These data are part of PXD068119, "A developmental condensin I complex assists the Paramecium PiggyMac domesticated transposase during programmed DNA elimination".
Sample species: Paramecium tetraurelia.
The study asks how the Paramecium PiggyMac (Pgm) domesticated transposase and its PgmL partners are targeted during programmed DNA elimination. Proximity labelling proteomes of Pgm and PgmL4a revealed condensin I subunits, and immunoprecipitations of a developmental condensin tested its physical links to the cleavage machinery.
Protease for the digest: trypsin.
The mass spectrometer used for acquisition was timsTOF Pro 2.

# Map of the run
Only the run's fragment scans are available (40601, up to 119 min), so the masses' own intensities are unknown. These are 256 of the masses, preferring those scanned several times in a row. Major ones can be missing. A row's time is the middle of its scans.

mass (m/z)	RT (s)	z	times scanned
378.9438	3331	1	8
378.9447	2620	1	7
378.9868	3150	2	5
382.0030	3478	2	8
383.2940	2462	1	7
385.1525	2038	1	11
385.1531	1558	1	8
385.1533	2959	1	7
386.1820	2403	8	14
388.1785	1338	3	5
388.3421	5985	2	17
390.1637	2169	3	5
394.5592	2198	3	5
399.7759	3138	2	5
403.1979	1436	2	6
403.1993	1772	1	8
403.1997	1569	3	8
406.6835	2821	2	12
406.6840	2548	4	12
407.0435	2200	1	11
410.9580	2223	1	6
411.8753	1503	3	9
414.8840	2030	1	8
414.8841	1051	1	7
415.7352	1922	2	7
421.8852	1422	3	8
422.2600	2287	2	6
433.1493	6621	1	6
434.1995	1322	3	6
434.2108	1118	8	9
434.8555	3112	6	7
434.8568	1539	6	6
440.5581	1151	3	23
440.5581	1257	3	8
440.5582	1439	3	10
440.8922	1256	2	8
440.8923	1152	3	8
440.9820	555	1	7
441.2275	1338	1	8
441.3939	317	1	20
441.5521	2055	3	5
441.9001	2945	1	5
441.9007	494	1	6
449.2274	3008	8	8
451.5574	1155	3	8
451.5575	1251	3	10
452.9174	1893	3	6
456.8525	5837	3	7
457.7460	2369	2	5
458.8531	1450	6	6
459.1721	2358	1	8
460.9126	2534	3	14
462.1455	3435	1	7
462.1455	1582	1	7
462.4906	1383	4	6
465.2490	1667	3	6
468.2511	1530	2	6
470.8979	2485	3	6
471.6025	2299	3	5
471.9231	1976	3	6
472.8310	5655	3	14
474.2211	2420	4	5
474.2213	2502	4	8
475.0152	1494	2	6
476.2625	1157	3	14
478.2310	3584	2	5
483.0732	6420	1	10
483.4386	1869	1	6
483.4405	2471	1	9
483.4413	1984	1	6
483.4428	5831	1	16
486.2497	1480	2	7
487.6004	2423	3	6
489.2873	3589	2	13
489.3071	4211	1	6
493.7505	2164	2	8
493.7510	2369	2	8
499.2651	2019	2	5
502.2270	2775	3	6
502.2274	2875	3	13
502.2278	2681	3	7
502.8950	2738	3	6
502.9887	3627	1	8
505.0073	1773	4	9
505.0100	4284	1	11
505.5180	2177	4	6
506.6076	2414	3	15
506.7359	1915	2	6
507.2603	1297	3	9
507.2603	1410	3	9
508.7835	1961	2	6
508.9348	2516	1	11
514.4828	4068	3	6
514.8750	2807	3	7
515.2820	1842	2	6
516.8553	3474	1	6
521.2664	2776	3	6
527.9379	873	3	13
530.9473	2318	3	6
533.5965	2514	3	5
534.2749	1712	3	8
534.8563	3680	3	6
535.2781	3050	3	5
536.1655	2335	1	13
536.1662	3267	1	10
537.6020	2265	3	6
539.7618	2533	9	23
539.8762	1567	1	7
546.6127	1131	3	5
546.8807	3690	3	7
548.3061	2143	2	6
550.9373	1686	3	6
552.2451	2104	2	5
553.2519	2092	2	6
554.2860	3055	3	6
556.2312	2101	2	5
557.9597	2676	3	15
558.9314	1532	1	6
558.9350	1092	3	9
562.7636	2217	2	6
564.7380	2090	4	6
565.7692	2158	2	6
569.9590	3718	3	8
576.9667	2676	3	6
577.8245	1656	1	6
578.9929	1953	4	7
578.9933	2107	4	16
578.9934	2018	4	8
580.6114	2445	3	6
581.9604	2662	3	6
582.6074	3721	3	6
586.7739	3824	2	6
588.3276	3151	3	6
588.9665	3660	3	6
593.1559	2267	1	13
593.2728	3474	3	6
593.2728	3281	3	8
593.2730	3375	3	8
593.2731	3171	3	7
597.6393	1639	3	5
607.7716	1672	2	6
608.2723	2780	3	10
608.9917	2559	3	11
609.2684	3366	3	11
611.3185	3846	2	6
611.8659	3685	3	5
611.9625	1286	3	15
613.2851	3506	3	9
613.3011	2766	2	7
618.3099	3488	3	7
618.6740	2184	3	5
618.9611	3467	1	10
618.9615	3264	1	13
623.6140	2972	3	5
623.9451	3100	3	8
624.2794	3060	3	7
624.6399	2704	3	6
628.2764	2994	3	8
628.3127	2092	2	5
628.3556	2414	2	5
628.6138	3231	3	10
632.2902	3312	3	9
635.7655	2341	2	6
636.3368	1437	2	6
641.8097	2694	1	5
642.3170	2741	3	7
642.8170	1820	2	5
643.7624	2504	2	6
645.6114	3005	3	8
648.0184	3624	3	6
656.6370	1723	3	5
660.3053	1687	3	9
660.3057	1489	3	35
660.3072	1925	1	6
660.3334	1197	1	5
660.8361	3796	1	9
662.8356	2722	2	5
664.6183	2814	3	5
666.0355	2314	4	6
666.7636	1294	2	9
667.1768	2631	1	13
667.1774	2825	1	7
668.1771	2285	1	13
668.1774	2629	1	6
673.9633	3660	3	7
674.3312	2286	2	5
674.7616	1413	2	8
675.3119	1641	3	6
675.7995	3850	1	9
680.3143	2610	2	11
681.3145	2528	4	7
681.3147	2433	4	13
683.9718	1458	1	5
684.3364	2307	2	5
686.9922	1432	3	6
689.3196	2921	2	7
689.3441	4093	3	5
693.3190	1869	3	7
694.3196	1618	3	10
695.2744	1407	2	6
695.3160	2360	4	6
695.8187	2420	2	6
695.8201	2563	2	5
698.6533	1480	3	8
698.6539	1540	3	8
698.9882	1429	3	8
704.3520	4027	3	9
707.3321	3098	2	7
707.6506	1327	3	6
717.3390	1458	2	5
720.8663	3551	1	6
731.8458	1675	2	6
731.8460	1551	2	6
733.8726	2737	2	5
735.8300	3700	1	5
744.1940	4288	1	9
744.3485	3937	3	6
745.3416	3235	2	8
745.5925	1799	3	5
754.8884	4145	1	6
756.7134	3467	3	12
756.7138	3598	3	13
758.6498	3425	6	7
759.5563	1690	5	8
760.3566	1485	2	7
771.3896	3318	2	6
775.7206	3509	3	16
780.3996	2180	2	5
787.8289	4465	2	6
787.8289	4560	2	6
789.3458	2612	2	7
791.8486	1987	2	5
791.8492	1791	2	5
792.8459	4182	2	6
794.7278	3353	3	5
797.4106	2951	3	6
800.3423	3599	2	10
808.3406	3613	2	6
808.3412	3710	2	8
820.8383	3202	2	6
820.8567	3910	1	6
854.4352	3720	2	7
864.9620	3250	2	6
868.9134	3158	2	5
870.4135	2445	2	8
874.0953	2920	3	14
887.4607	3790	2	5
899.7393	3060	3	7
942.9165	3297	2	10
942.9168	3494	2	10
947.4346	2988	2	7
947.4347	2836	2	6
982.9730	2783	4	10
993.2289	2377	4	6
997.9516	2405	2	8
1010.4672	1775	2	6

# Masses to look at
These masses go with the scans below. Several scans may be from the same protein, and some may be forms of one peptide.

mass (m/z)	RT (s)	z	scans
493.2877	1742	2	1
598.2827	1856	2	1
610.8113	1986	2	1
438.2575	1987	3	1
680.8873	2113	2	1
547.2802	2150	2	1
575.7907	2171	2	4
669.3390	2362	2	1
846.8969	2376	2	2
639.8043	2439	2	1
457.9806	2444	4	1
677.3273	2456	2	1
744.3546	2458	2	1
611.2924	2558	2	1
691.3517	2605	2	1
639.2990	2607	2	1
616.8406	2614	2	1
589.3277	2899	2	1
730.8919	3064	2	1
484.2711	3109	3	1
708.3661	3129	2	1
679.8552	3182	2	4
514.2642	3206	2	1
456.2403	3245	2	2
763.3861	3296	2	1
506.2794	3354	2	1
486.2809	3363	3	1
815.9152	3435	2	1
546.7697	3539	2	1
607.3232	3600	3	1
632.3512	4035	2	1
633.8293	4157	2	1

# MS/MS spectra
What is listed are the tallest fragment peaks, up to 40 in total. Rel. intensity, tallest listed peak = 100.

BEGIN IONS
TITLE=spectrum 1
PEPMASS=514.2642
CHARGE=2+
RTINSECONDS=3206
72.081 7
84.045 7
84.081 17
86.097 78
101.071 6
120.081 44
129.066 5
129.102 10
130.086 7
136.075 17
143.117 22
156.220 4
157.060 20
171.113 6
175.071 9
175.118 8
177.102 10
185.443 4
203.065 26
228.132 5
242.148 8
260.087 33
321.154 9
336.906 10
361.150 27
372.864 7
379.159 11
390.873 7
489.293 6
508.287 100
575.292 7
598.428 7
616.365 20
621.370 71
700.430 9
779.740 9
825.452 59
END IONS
Ions assigned: Imm-L/I 86.097, Imm-F 120.081, Imm-Y 136.075, int. IG-CO 143.117, int. IG 171.113, a2 175.071, y1 175.118, b2 203.065, b3 260.087, y2-NH3 321.154, y4 508.287, y5 621.370, y7 825.452
Matches:
#1 SDGFIGLYR	confident

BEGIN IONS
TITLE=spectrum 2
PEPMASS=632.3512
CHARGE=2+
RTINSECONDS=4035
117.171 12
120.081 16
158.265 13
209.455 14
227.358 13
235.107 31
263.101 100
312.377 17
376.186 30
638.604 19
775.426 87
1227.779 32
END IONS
Ions assigned: Imm-F 120.081, a2 235.107, b2 263.101, b3 376.186, y9 775.426
Matches:
#1 DFLIGGVSAAVSK	fairly confident

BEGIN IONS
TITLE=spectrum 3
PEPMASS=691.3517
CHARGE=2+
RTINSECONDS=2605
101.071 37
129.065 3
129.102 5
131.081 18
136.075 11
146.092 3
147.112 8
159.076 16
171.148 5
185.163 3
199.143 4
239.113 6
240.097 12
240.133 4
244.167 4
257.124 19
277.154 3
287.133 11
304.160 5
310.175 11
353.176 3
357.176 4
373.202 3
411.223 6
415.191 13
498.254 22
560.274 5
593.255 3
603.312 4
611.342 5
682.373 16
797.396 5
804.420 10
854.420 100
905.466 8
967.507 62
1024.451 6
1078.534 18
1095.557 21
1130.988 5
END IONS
Ions assigned: Imm-Q 101.071, y1-H2O 129.102, a2 131.081, Imm-Y 136.075, y1 147.112, b2 159.076, int. QQ 257.124, b3 287.133, y2 310.175, int. LGDA 357.176, y3 411.223, b4 415.191, y4 498.254, y11-H2O++ 603.312, y5 611.342, y6 682.373, y7 797.396, y8 854.420, y9 967.507, y10-NH3 1078.534, y10 1095.557
Matches:
#1 SAQQLGDALSTYK	confident

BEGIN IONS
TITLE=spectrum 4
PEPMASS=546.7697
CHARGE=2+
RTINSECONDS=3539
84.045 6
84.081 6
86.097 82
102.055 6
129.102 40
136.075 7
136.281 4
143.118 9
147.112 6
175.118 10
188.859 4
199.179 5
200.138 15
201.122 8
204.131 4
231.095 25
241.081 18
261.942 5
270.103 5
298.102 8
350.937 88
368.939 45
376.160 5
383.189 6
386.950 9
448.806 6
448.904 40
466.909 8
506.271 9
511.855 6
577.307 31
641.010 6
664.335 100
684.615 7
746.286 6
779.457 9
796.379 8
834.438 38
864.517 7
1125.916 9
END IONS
Ions assigned: Imm-E-H2O 84.045, Imm-L/I 86.097, a1 102.055, y1 175.118, int. LS 201.122, a2 231.095, b2-H2O 241.081, b3-H2O 298.102, y2-NH3 376.160, y3 506.271, y4 577.307, y5 664.335, y7 834.438
Matches:
#1 EEGLSALW(+31.99)R	fairly confident

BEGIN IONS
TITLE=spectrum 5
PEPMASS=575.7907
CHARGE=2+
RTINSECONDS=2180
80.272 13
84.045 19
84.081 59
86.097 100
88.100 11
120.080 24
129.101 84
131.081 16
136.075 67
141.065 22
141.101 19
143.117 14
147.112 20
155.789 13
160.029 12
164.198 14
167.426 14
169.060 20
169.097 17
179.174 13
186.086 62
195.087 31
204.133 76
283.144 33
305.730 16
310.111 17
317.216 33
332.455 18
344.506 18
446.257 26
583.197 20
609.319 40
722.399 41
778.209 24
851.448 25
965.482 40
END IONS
Ions assigned: Imm-E-H2O 84.045, Imm-K-NH3 84.081, Imm-L/I 86.097, y1-H2O 129.101, Imm-Y 136.075, y1 147.112, b2-NH3 169.060, b2 186.086, y3 446.257, y4 609.319, y5 722.399, y6 851.448, y7 965.482
Matches:
#1 ANNELYE(+57.02)LK	tentative

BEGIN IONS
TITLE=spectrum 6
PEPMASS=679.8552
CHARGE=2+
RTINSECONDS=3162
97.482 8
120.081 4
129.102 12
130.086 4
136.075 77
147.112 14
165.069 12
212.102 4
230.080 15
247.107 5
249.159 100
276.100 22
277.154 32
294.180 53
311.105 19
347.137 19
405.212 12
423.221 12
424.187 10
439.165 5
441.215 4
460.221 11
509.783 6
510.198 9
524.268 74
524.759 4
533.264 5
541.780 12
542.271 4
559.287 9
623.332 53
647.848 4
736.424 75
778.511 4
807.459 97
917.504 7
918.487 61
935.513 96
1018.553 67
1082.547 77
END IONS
Ions assigned: Imm-F 120.081, y1-H2O 129.102, y1-NH3 130.086, Imm-Y 136.075, y1 147.112, a2 249.159, int. M(+15.99)Q 276.100, b2 277.154, y2 294.180, int. YM(+15.99) 311.105, int. M(+15.99)QA 347.137, y3-H2O 405.212, y3 423.221, b3 424.187, int. YM(+15.99)Q 439.165, int. M(+15.99)QAI 460.221, y9-CH4SO++ 509.783, int. YM(+15.99)QA 510.198, y4 524.268, y9-NH3++ 533.264, y9++ 541.780, b5-CH4SO 559.287, y5 623.332, prec-CH4SO++ 647.848, y6 736.424, y7 807.459, y8-H2O 917.504, y8 935.513, y9-CH4SO 1018.553, y9 1082.547
Matches:
#1 LYM(+15.99)QAIVTEFK	confident

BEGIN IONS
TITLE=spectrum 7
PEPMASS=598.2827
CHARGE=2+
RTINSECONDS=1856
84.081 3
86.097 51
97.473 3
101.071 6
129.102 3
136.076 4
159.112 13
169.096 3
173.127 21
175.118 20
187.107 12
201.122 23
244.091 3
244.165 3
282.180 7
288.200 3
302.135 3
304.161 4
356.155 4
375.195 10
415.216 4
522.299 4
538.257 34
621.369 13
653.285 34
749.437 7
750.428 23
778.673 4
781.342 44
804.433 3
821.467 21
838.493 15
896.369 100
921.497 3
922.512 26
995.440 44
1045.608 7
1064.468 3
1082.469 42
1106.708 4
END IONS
Ions assigned: Imm-L/I 86.097, Imm-Q 101.071, Imm-Y 136.076, int. SV-CO 159.112, int. SV-H2O 169.096, a2 173.127, y1 175.118, int. SV 187.107, b2 201.122, int. DQ 244.091, b3-H2O 282.180, int. SVD 302.135, y2 304.161, y3 375.195, b4 415.216, y4 538.257, y5 653.285, y6 781.342, y7 896.369, y8 995.440, y9-H2O 1064.468, y9 1082.469
Matches:
#1 LSVDQDYAER	confident

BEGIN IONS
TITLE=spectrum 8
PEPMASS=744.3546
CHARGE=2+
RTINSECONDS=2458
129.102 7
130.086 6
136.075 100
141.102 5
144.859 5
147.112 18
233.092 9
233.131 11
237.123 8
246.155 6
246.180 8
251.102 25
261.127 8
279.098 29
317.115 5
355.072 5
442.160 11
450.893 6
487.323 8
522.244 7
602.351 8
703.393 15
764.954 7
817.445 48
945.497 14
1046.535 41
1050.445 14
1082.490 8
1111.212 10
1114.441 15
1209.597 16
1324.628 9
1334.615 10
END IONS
Ions assigned: y1-H2O 129.102, y1-NH3 130.086, Imm-Y 136.075, y1 147.112, y2 246.180, a2 251.102, b2 279.098, b3 442.160, y4 487.323, y5 602.351, y6 703.393, y7 817.445, y8 945.497, y9 1046.535, y10 1209.597, y11 1324.628
Matches:
#1 YDYTQNTDQLVK	confident

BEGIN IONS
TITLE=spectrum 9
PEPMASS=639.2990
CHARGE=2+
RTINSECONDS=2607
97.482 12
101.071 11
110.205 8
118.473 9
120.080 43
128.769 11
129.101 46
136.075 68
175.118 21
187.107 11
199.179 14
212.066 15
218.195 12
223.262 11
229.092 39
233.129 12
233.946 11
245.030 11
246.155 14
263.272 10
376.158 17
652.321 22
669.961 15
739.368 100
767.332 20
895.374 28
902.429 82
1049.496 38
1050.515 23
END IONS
Ions assigned: Imm-F 120.080, Imm-Y 136.075, y1 175.118, b2-NH3 212.066, b2 229.092, b3 376.158, y7 739.368, y8 902.429, y9 1049.496
Matches:
#1 NNFYSYVGGTR	fairly confident

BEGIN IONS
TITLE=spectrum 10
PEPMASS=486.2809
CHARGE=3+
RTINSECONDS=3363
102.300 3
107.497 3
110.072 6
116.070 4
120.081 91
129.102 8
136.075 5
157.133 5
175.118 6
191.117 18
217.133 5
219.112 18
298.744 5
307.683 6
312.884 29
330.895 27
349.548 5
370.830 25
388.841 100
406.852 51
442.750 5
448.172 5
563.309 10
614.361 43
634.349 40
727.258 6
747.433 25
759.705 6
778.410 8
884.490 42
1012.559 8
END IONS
Ions assigned: Imm-H 110.072, Imm-F 120.081, y1 175.118, a2 191.117, b2 219.112, y8++ 442.750, y5 563.309, y6 634.349, y7 747.433, y8 884.490, y9 1012.559
Matches:
#1 FAILQHLASTSIR	confident

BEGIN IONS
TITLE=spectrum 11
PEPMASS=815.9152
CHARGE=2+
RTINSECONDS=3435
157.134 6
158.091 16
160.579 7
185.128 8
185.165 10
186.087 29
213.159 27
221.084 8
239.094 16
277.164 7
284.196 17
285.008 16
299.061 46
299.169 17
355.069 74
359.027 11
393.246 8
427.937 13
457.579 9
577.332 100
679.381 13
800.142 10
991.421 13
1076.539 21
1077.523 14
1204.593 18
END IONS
Ions assigned: a2 158.091, b2 186.087, b3 299.169, y3 393.246, y6 679.381, y9 1076.539, y10 1204.593
Matches:
#1 NAIQQSFYTGQFVK	fairly confident

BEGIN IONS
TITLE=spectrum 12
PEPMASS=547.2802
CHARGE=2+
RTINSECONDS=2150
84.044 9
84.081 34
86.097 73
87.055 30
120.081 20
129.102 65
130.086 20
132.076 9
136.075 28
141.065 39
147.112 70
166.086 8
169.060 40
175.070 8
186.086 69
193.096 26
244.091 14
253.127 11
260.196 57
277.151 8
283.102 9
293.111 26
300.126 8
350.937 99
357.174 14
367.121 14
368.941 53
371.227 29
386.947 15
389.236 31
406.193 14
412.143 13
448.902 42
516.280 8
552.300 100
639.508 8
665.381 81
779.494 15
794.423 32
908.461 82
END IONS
Ions assigned: Imm-E-H2O 84.044, Imm-K-NH3 84.081, Imm-L/I 86.097, Imm-N 87.055, y1-H2O 129.102, y1-NH3 130.086, Imm-Y 136.075, y1 147.112, b2-NH3 169.060, b2 186.086, int. NE 244.091, y2 260.196, int. LY 277.151, b3-NH3 283.102, int. YE 293.111, b3 300.126, int. NEL 357.174, y3-H2O 371.227, y3 389.236, int. ELY 406.193, b4-NH3 412.143, y4 552.300, y5 665.381, y6 794.423, y7 908.461
Matches:
#1 ANNELYELK	confident

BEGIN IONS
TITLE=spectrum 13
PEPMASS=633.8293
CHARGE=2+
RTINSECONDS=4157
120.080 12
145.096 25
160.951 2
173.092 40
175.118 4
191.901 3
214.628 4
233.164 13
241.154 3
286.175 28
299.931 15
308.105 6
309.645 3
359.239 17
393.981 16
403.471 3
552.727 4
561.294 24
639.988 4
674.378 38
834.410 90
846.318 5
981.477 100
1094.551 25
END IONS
Ions assigned: Imm-F 120.080, a2 145.096, b2 173.092, y1 175.118, b3 286.175, int. FC(+57.02) 308.105, y3 359.239, y5 561.294, y6 674.378, y7 834.410, y8 981.477, y9 1094.551
Matches:
#1 TALFC(+57.02)LSDIAR	confident

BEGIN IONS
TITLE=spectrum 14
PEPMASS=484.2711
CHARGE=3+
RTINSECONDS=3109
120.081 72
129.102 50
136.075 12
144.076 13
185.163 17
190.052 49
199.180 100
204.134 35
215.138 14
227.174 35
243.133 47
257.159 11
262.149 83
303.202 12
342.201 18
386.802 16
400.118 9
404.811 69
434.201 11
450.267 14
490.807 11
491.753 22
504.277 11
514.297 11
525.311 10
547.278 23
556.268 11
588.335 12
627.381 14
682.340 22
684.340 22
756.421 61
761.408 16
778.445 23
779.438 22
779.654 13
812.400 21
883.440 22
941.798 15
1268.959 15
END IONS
Ions assigned: a2 199.180, b2 227.174, y2 262.149, int. LEV 342.201, y4 434.201, y9++ 491.753, y5 547.278, y10++ 556.268, y6 684.340, y7 812.400, y8 883.440
Matches:
#1 LILEVAQHLGDSR	confident

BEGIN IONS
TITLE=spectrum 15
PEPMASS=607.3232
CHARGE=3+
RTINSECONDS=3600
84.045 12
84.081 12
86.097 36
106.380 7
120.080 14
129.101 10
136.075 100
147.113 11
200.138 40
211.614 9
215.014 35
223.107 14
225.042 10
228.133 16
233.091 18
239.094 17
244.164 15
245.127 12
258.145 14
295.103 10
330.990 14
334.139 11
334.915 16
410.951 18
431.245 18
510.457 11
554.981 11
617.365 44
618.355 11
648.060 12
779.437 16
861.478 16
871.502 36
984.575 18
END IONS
Ions assigned: -
Matches: unknown

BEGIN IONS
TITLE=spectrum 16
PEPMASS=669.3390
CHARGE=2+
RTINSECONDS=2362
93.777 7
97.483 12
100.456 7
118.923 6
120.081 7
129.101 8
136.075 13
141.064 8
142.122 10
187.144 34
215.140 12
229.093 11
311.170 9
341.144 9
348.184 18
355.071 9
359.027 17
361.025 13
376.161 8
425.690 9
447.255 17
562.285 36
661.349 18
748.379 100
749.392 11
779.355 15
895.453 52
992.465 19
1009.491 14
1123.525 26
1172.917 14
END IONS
Ions assigned: Imm-F 120.081, y1-H2O 129.101, a2 187.144, b2 215.140, int. NN 229.093, b3-H2O 311.170, y3 348.184, int. NNF 376.161, y4 447.255, y5 562.285, y6 661.349, y7 748.379, y8 895.453, y9-NH3 992.465, y9 1009.491, y10 1123.525
Matches:
#1 LTNNFSVDVNSK	confident

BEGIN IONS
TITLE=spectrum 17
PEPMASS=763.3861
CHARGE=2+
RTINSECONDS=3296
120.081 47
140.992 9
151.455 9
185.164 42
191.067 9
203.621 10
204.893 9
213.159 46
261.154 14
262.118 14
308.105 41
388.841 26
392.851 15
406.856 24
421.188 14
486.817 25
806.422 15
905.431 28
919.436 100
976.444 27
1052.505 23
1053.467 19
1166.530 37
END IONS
Ions assigned: Imm-F 120.081, a2 185.164, b2 213.159, y2 261.154, y8 905.431, y9 1052.505, y10 1166.530
Matches:
#1 VLFNFSQSQVDNK	fairly confident

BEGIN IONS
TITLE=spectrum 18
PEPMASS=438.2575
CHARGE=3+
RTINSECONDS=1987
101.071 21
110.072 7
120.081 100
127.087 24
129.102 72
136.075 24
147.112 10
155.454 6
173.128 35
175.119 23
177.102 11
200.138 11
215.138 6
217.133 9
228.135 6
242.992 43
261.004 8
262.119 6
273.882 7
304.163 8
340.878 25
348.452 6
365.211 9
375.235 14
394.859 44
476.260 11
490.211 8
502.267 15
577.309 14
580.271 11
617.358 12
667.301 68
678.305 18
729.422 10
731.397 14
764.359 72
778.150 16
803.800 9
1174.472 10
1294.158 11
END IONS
Ions assigned: -
Matches: unidentified

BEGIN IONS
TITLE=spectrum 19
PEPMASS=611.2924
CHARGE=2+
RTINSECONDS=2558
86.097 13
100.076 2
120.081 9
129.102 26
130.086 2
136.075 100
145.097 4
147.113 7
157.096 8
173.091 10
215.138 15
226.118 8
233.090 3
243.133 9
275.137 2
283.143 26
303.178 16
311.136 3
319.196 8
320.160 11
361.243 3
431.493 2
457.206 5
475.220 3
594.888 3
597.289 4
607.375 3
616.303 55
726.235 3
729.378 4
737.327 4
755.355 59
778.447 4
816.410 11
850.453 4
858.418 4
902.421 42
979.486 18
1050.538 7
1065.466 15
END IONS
Ions assigned: Imm-F 120.081, a2 129.102, y1-NH3 130.086, Imm-Y 136.075, int. TA-CO 145.097, y1 147.113, b2 157.096, int. TA 173.091, int. YF-CO 283.143, int. YF 311.136, y3 319.196, b3 320.160, y5 597.289, y7 755.355, y8 902.421
Matches:
#1 GVYFGTYDTAK	confident

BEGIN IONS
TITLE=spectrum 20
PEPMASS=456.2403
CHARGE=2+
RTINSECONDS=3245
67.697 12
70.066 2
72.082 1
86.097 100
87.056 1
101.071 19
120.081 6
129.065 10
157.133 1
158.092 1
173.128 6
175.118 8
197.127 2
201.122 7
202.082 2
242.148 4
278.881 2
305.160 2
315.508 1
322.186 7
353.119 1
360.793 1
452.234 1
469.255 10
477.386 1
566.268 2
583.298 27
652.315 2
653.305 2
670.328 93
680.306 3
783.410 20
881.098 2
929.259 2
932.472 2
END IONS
Ions assigned: Imm-L/I 86.097, Imm-N 87.056, a2 101.071, Imm-F 120.081, b2 129.065, y1-NH3 158.092, int. LS-CO 173.128, y1 175.118, int. LS 201.122, int. SN 202.082, b3 242.148, y2-NH3 305.160, y2 322.186, y3 469.255, y4-NH3 566.268, y4 583.298, y5-H2O 652.315, y5-NH3 653.305, y5 670.328, y6 783.410
Matches:
#1 GALSNFFR	confident

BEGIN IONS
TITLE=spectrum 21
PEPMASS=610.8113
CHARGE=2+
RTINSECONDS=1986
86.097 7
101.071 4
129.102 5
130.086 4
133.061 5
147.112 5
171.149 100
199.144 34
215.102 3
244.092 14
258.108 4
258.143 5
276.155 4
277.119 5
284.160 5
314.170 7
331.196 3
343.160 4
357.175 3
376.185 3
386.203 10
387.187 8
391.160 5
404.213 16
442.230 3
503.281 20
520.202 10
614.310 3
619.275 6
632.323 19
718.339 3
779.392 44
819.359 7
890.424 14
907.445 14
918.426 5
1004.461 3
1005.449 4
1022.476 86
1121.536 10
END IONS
Ions assigned: Imm-Q 101.071, y1-H2O 129.102, y1-NH3 130.086, y1 147.112, a2 171.149, b2 199.144, int. VD 215.102, int. DQ 244.092, int. QE 258.108, y2-H2O 258.143, y2 276.155, int. FE 277.119, b3 314.170, int. VDQ 343.160, int. EVQ 357.175, int. FEV 376.185, y3-H2O 386.203, y3-NH3 387.187, int. DQF 391.160, y3 404.213, b4 442.230, y4 503.281, int. DQFE 520.202, y5-H2O 614.310, y5 632.323, b6 718.339, y6 779.392, y7-NH3 890.424, y7 907.445, y8-H2O 1004.461, y8-NH3 1005.449, y8 1022.476, y9 1121.536
Matches:
#1 VVDQFEVQEK	confident

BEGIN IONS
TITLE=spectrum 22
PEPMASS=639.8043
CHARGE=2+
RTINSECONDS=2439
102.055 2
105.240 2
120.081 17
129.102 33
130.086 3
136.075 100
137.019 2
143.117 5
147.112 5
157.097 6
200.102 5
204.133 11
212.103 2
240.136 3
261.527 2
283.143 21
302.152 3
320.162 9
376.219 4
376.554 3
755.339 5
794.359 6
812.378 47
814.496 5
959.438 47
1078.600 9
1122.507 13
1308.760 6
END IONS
Ions assigned: -
Matches: no confident match

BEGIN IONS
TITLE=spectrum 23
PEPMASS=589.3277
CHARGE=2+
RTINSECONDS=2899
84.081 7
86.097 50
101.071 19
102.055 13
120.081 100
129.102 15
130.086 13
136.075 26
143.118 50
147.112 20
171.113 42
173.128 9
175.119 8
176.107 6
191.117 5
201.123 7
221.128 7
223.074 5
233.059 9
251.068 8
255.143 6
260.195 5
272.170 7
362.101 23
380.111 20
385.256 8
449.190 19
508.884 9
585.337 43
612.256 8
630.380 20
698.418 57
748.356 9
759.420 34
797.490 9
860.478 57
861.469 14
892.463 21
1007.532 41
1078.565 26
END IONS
Ions assigned: Imm-K-NH3 84.081, Imm-L/I 86.097, Imm-Q 101.071, Imm-E 102.055, Imm-F 120.081, y1-H2O 129.102, y1-NH3 130.086, a2 143.118, y1 147.112, b2 171.113, y2 260.195, y5 630.380, y6 759.420, y7 860.478, y8 1007.532, y9 1078.565
Matches:
#1 VAFTEEQIIK	confident

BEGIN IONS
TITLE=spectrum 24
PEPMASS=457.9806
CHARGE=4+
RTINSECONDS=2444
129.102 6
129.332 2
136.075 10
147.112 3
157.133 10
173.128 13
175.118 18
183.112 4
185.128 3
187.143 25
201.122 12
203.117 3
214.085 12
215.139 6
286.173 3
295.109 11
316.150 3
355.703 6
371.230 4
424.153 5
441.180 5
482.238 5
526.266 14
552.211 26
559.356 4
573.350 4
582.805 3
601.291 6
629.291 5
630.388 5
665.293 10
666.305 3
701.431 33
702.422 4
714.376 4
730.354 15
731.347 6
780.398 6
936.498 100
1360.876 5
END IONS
Ions assigned: y1 175.118, b2 295.109, y5++ 355.703, b3 424.153, y8++ 526.266, b4 552.211, y4 573.350, y9++ 582.805, b5-CH4SO 601.291, b5 665.293, b6-CH4SO 714.376, y7 936.498
Matches:
#1 FM(+15.99)EQLIDPEHEIRR	confident

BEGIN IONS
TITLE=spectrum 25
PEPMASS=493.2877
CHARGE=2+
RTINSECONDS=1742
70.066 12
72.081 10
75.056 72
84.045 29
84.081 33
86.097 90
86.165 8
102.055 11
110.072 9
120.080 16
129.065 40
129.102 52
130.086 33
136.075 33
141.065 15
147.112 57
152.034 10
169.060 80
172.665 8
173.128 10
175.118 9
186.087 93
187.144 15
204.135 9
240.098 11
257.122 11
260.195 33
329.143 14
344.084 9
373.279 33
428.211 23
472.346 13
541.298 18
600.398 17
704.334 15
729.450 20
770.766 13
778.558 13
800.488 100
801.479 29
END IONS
Ions assigned: Imm-V 72.081, Imm-E-H2O 84.045, Imm-K-NH3 84.081, Imm-L/I 86.097, Imm-E 102.055, y1-H2O 129.102, y1-NH3 130.086, y1 147.112, b2-NH3 169.060, b2 186.087, b3-NH3 240.098, b3 257.122, y2 260.195, int. QAE 329.143, y3 373.279, int. AEQV 428.211, y4 472.346, y5 600.398, y6 729.450, y7 800.488
Matches:
#1 GQAEQVLLK	confident

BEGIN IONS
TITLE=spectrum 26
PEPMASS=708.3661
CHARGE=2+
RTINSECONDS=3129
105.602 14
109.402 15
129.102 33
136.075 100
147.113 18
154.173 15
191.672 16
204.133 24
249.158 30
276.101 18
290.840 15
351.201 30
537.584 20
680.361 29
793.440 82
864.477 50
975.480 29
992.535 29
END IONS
Ions assigned: y1-H2O 129.102, Imm-Y 136.075, y1 147.113, a2 249.158, int. M(+15.99)Q 276.101, y5 680.361, y6 793.440, y7 864.477, y8 992.535
Matches:
#1 LYM(+15.99)QAIVTE(+57.02)FK	tentative

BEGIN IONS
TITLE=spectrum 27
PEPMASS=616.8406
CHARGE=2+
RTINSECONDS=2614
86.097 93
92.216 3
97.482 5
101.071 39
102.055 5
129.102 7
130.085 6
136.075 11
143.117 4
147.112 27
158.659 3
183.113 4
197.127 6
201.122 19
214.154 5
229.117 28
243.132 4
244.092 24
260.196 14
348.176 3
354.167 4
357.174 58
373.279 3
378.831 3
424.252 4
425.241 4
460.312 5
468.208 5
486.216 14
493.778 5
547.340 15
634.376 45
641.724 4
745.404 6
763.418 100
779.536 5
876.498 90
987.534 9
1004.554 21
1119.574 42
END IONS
Ions assigned: Imm-L/I 86.097, Imm-Q 101.071, Imm-E 102.055, y1-H2O 129.102, y1-NH3 130.085, y1 147.112, a2 201.122, b2 229.117, int. LE 243.132, int. DQ 244.092, y2 260.196, b3 357.174, y3 373.279, y4 460.312, int. DQLE 486.216, y9-H2O++ 493.778, y5 547.340, y6 634.376, y7-H2O 745.404, y7 763.418, y8 876.498, y9-NH3 987.534, y9 1004.554, y10 1119.574
Matches:
#1 IDQLESSSIIK	confident

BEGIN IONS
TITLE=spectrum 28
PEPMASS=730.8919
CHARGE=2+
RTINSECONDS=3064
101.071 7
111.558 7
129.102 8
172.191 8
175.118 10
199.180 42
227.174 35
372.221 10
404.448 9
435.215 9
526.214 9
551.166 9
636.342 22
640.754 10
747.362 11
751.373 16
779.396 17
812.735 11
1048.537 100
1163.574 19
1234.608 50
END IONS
Ions assigned: Imm-Q 101.071, y1 175.118, a2 199.180, b2 227.174, y5 636.342, y6 751.373, y9 1048.537, y10 1163.574, y11 1234.608
Matches:
#1 IIADPTVDGQYIR	confident

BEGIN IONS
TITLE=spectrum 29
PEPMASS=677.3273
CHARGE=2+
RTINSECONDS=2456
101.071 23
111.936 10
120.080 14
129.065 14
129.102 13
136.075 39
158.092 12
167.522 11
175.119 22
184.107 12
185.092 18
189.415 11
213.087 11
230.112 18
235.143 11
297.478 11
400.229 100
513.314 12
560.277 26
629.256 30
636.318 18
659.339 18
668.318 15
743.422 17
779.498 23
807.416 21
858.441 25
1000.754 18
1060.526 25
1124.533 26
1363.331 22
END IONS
Ions assigned: a1 101.071, Imm-F 120.080, y1-NH3 158.092, y1 175.119, b2-NH3 213.087, b2 230.112, y3 400.229, y4 513.314, prec-H2O++ 668.318, y6-CH4SO 743.422, y6 807.416, y7-CH4SO 858.441, y9 1124.533
Matches:
#1 QTTTDFM(+15.99)IPQR	confident

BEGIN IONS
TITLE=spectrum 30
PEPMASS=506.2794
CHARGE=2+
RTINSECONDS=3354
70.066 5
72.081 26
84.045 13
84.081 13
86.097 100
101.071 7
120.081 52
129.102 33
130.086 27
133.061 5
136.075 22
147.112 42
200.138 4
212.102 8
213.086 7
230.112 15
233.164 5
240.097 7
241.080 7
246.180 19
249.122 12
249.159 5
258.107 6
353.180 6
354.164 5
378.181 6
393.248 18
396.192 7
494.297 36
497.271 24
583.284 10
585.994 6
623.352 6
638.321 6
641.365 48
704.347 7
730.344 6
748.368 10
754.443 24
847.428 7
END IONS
Ions assigned: Imm-V 72.081, Imm-E-H2O 84.045, Imm-K-NH3 84.081, Imm-L/I 86.097, a1 101.071, Imm-F 120.081, y1-H2O 129.102, y1-NH3 130.086, y1 147.112, a2 230.112, b2-H2O 240.097, b2-NH3 241.080, y2 246.180, int. FT 249.122, b2 258.107, b3-H2O 353.180, b3-NH3 354.164, int. FTF-H2O 378.181, y3 393.248, int. FTF 396.192, y4 494.297, prec-H2O++ 497.271, y5-H2O 623.352, y5 641.365, b6-H2O 748.368, y6 754.443, b7-H2O 847.428
Matches:
#1 QEIFTFVK	confident

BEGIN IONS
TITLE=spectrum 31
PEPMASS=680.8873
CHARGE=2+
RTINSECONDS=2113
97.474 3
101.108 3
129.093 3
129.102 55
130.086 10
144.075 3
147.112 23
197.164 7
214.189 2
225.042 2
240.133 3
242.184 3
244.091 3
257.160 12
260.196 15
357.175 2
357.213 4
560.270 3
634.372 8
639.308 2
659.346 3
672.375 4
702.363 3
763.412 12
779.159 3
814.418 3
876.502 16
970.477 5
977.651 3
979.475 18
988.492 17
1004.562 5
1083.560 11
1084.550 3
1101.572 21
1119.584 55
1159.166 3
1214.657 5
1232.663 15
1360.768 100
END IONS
Compared with scan 27, the neutral mass is about 128.09 Da heavier. Recurring here: that scan's y1, y2, y6, y7, y8, y9 and y10. Shifted by that mass: that scan's b2 to 357.213 (b3 here).
Ions assigned: a1 101.108, y1-H2O 129.102, y1-NH3 130.086, y1 147.112, a2 214.189, b2 242.184, int. DQ 244.091, y2 260.196, int. IDQ 357.175, b3 357.213, y6 634.372, prec-NH3++ 672.375, y7 763.412, b7 814.418, y8 876.502, b9-H2O 970.477, b9 988.492, y9 1004.562, b10-H2O 1083.560, b10-NH3 1084.550, b10 1101.572, y10 1119.584, b11 1214.657, y11 1232.663, prec 1360.768
Matches:
#1 KIDQLESSSIIK	confident

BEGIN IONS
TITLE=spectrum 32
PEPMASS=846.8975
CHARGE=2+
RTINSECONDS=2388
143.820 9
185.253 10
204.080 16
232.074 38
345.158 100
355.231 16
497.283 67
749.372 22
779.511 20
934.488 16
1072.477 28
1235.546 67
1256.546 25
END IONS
Ions assigned: a2 204.080, b2 232.074, b3 345.158, y5 497.283, y10 1072.477, y11 1235.546
Matches:
#1 C(+57.02)ALIYGQM(+15.99)NEPPGAR	fairly confident

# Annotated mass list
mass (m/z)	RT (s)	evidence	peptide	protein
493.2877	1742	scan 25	GQAEQVLLK	Importin N-terminal domain-containing protein (A0BVW7)
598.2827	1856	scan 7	LSVDQDYAER	Importin N-terminal domain-containing protein (A0BVW7)
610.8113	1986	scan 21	VVDQFEVQEK	GRIP domain-containing protein (A0CI73)
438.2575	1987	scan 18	no label	-
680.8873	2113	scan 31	KIDQLESSSIIK	GRIP domain-containing protein (A0CI73)
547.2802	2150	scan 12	ANNELYELK	GRIP domain-containing protein (A0CI73)
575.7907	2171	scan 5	ANNELYE(+57.02)LK (only a guess)	GRIP domain-containing protein (A0CI73), if the peptide is right
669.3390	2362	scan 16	LTNNFSVDVNSK	GRIP domain-containing protein (A0CI73)
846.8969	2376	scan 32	C(+57.02)ALIYGQM(+15.99)NEPPGAR	ATP synthase subunit beta (A0CHE4)
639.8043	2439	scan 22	no label	-
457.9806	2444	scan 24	FM(+15.99)EQLIDPEHEIRR	Importin N-terminal domain-containing protein (A0BVW7)
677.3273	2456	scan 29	QTTTDFM(+15.99)IPQR	Chromo domain-containing protein (A0EFC5)
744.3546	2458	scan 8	YDYTQNTDQLVK	RanBD1 domain-containing protein (A0D3K2)
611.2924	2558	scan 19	GVYFGTYDTAK	ADP,ATP carrier protein (A0BX73)
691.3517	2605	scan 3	SAQQLGDALSTYK	Uncharacterized protein (A0E0W9)
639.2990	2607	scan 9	NNFYSYVGGTR	Uncharacterized protein (A0DFE3)
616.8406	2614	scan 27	IDQLESSSIIK	GRIP domain-containing protein (A0CI73)
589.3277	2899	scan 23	VAFTEEQIIK	Chromo domain-containing protein (A0EFC5)
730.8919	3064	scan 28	IIADPTVDGQYIR	Uncharacterized protein (A0DFE3)
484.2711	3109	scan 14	LILEVAQHLGDSR	ATP synthase subunit beta (A0CHE4)
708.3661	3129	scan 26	LYM(+15.99)QAIVTE(+57.02)FK (only a guess)	GRIP domain-containing protein (A0CI73), if the peptide is right
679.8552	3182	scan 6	LYM(+15.99)QAIVTEFK	GRIP domain-containing protein (A0CI73)
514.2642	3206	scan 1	SDGFIGLYR	ADP,ATP carrier protein (A0BX73)
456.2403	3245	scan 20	GALSNFFR	ADP,ATP carrier protein (A0BX73)
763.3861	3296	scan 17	VLFNFSQSQVDNK	Uncharacterized protein (A0E0W9)
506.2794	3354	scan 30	QEIFTFVK	Importin N-terminal domain-containing protein (A0BVW7)
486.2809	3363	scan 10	FAILQHLASTSIR	Importin N-terminal domain-containing protein (A0BVW7)
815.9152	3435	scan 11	NAIQQSFYTGQFVK	RanBD1 domain-containing protein (A0D3K2)
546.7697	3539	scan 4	EEGLSALW(+31.99)R	ADP,ATP carrier protein (A0BX73)
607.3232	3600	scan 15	no label	-
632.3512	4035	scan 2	DFLIGGVSAAVSK	a variant or close relative of ADP,ATP carrier protein (A0BX73)
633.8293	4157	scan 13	TALFC(+57.02)LSDIAR	Importin N-terminal domain-containing protein (A0BVW7)

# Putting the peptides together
- Scans 1, 2, 4, 19 and 20: 5 peptides of ADP,ATP carrier protein (GSPATT00032993001, A0BX73) or of its close relatives.
- Scans 3 and 17: 2 peptides of Uncharacterized protein (GSPATT00022104001, A0E0W9). These scans cover residues 397-422 of its 578 residues.
- Scans 6, 12, 16, 21, 27 and 31: 6 peptides of GRIP domain-containing protein (GSPATT00007625001, A0CI73). These scans cover residues 210-221, 313-321, 337-346, 370-381 and 462-472 of its 504 residues. Scans 5 and 26 may belong here too.
- Scans 7, 10, 13, 24, 25 and 30: 6 peptides of Importin N-terminal domain-containing protein (GSPATT00032536001, A0BVW7). These scans cover residues 22-30, 94-107, 214-221, 495-507, 650-660 and 734-743 of its 865 residues.
- Scans 8 and 11: 2 peptides of RanBD1 domain-containing protein (GSPATT00013107001, A0D3K2). These scans cover residues 143-154 and 190-203 of its 271 residues.
- Scans 9 and 28: 2 peptides of Uncharacterized protein (GSPATT00016573001, A0DFE3). These scans cover residues 4-14 and 114-126 of its 171 residues.
- Scans 14 and 32: 2 peptides of ATP synthase subunit beta (GSPATT00038313001, A0CHE4). These scans cover residues 66-78 and 235-249 of its 499 residues.
- Scans 23 and 29: 2 peptides of Chromo domain-containing protein (GSPATT00026339001, A0EFC5). These scans cover residues 94-104 and 141-150 of its 209 residues.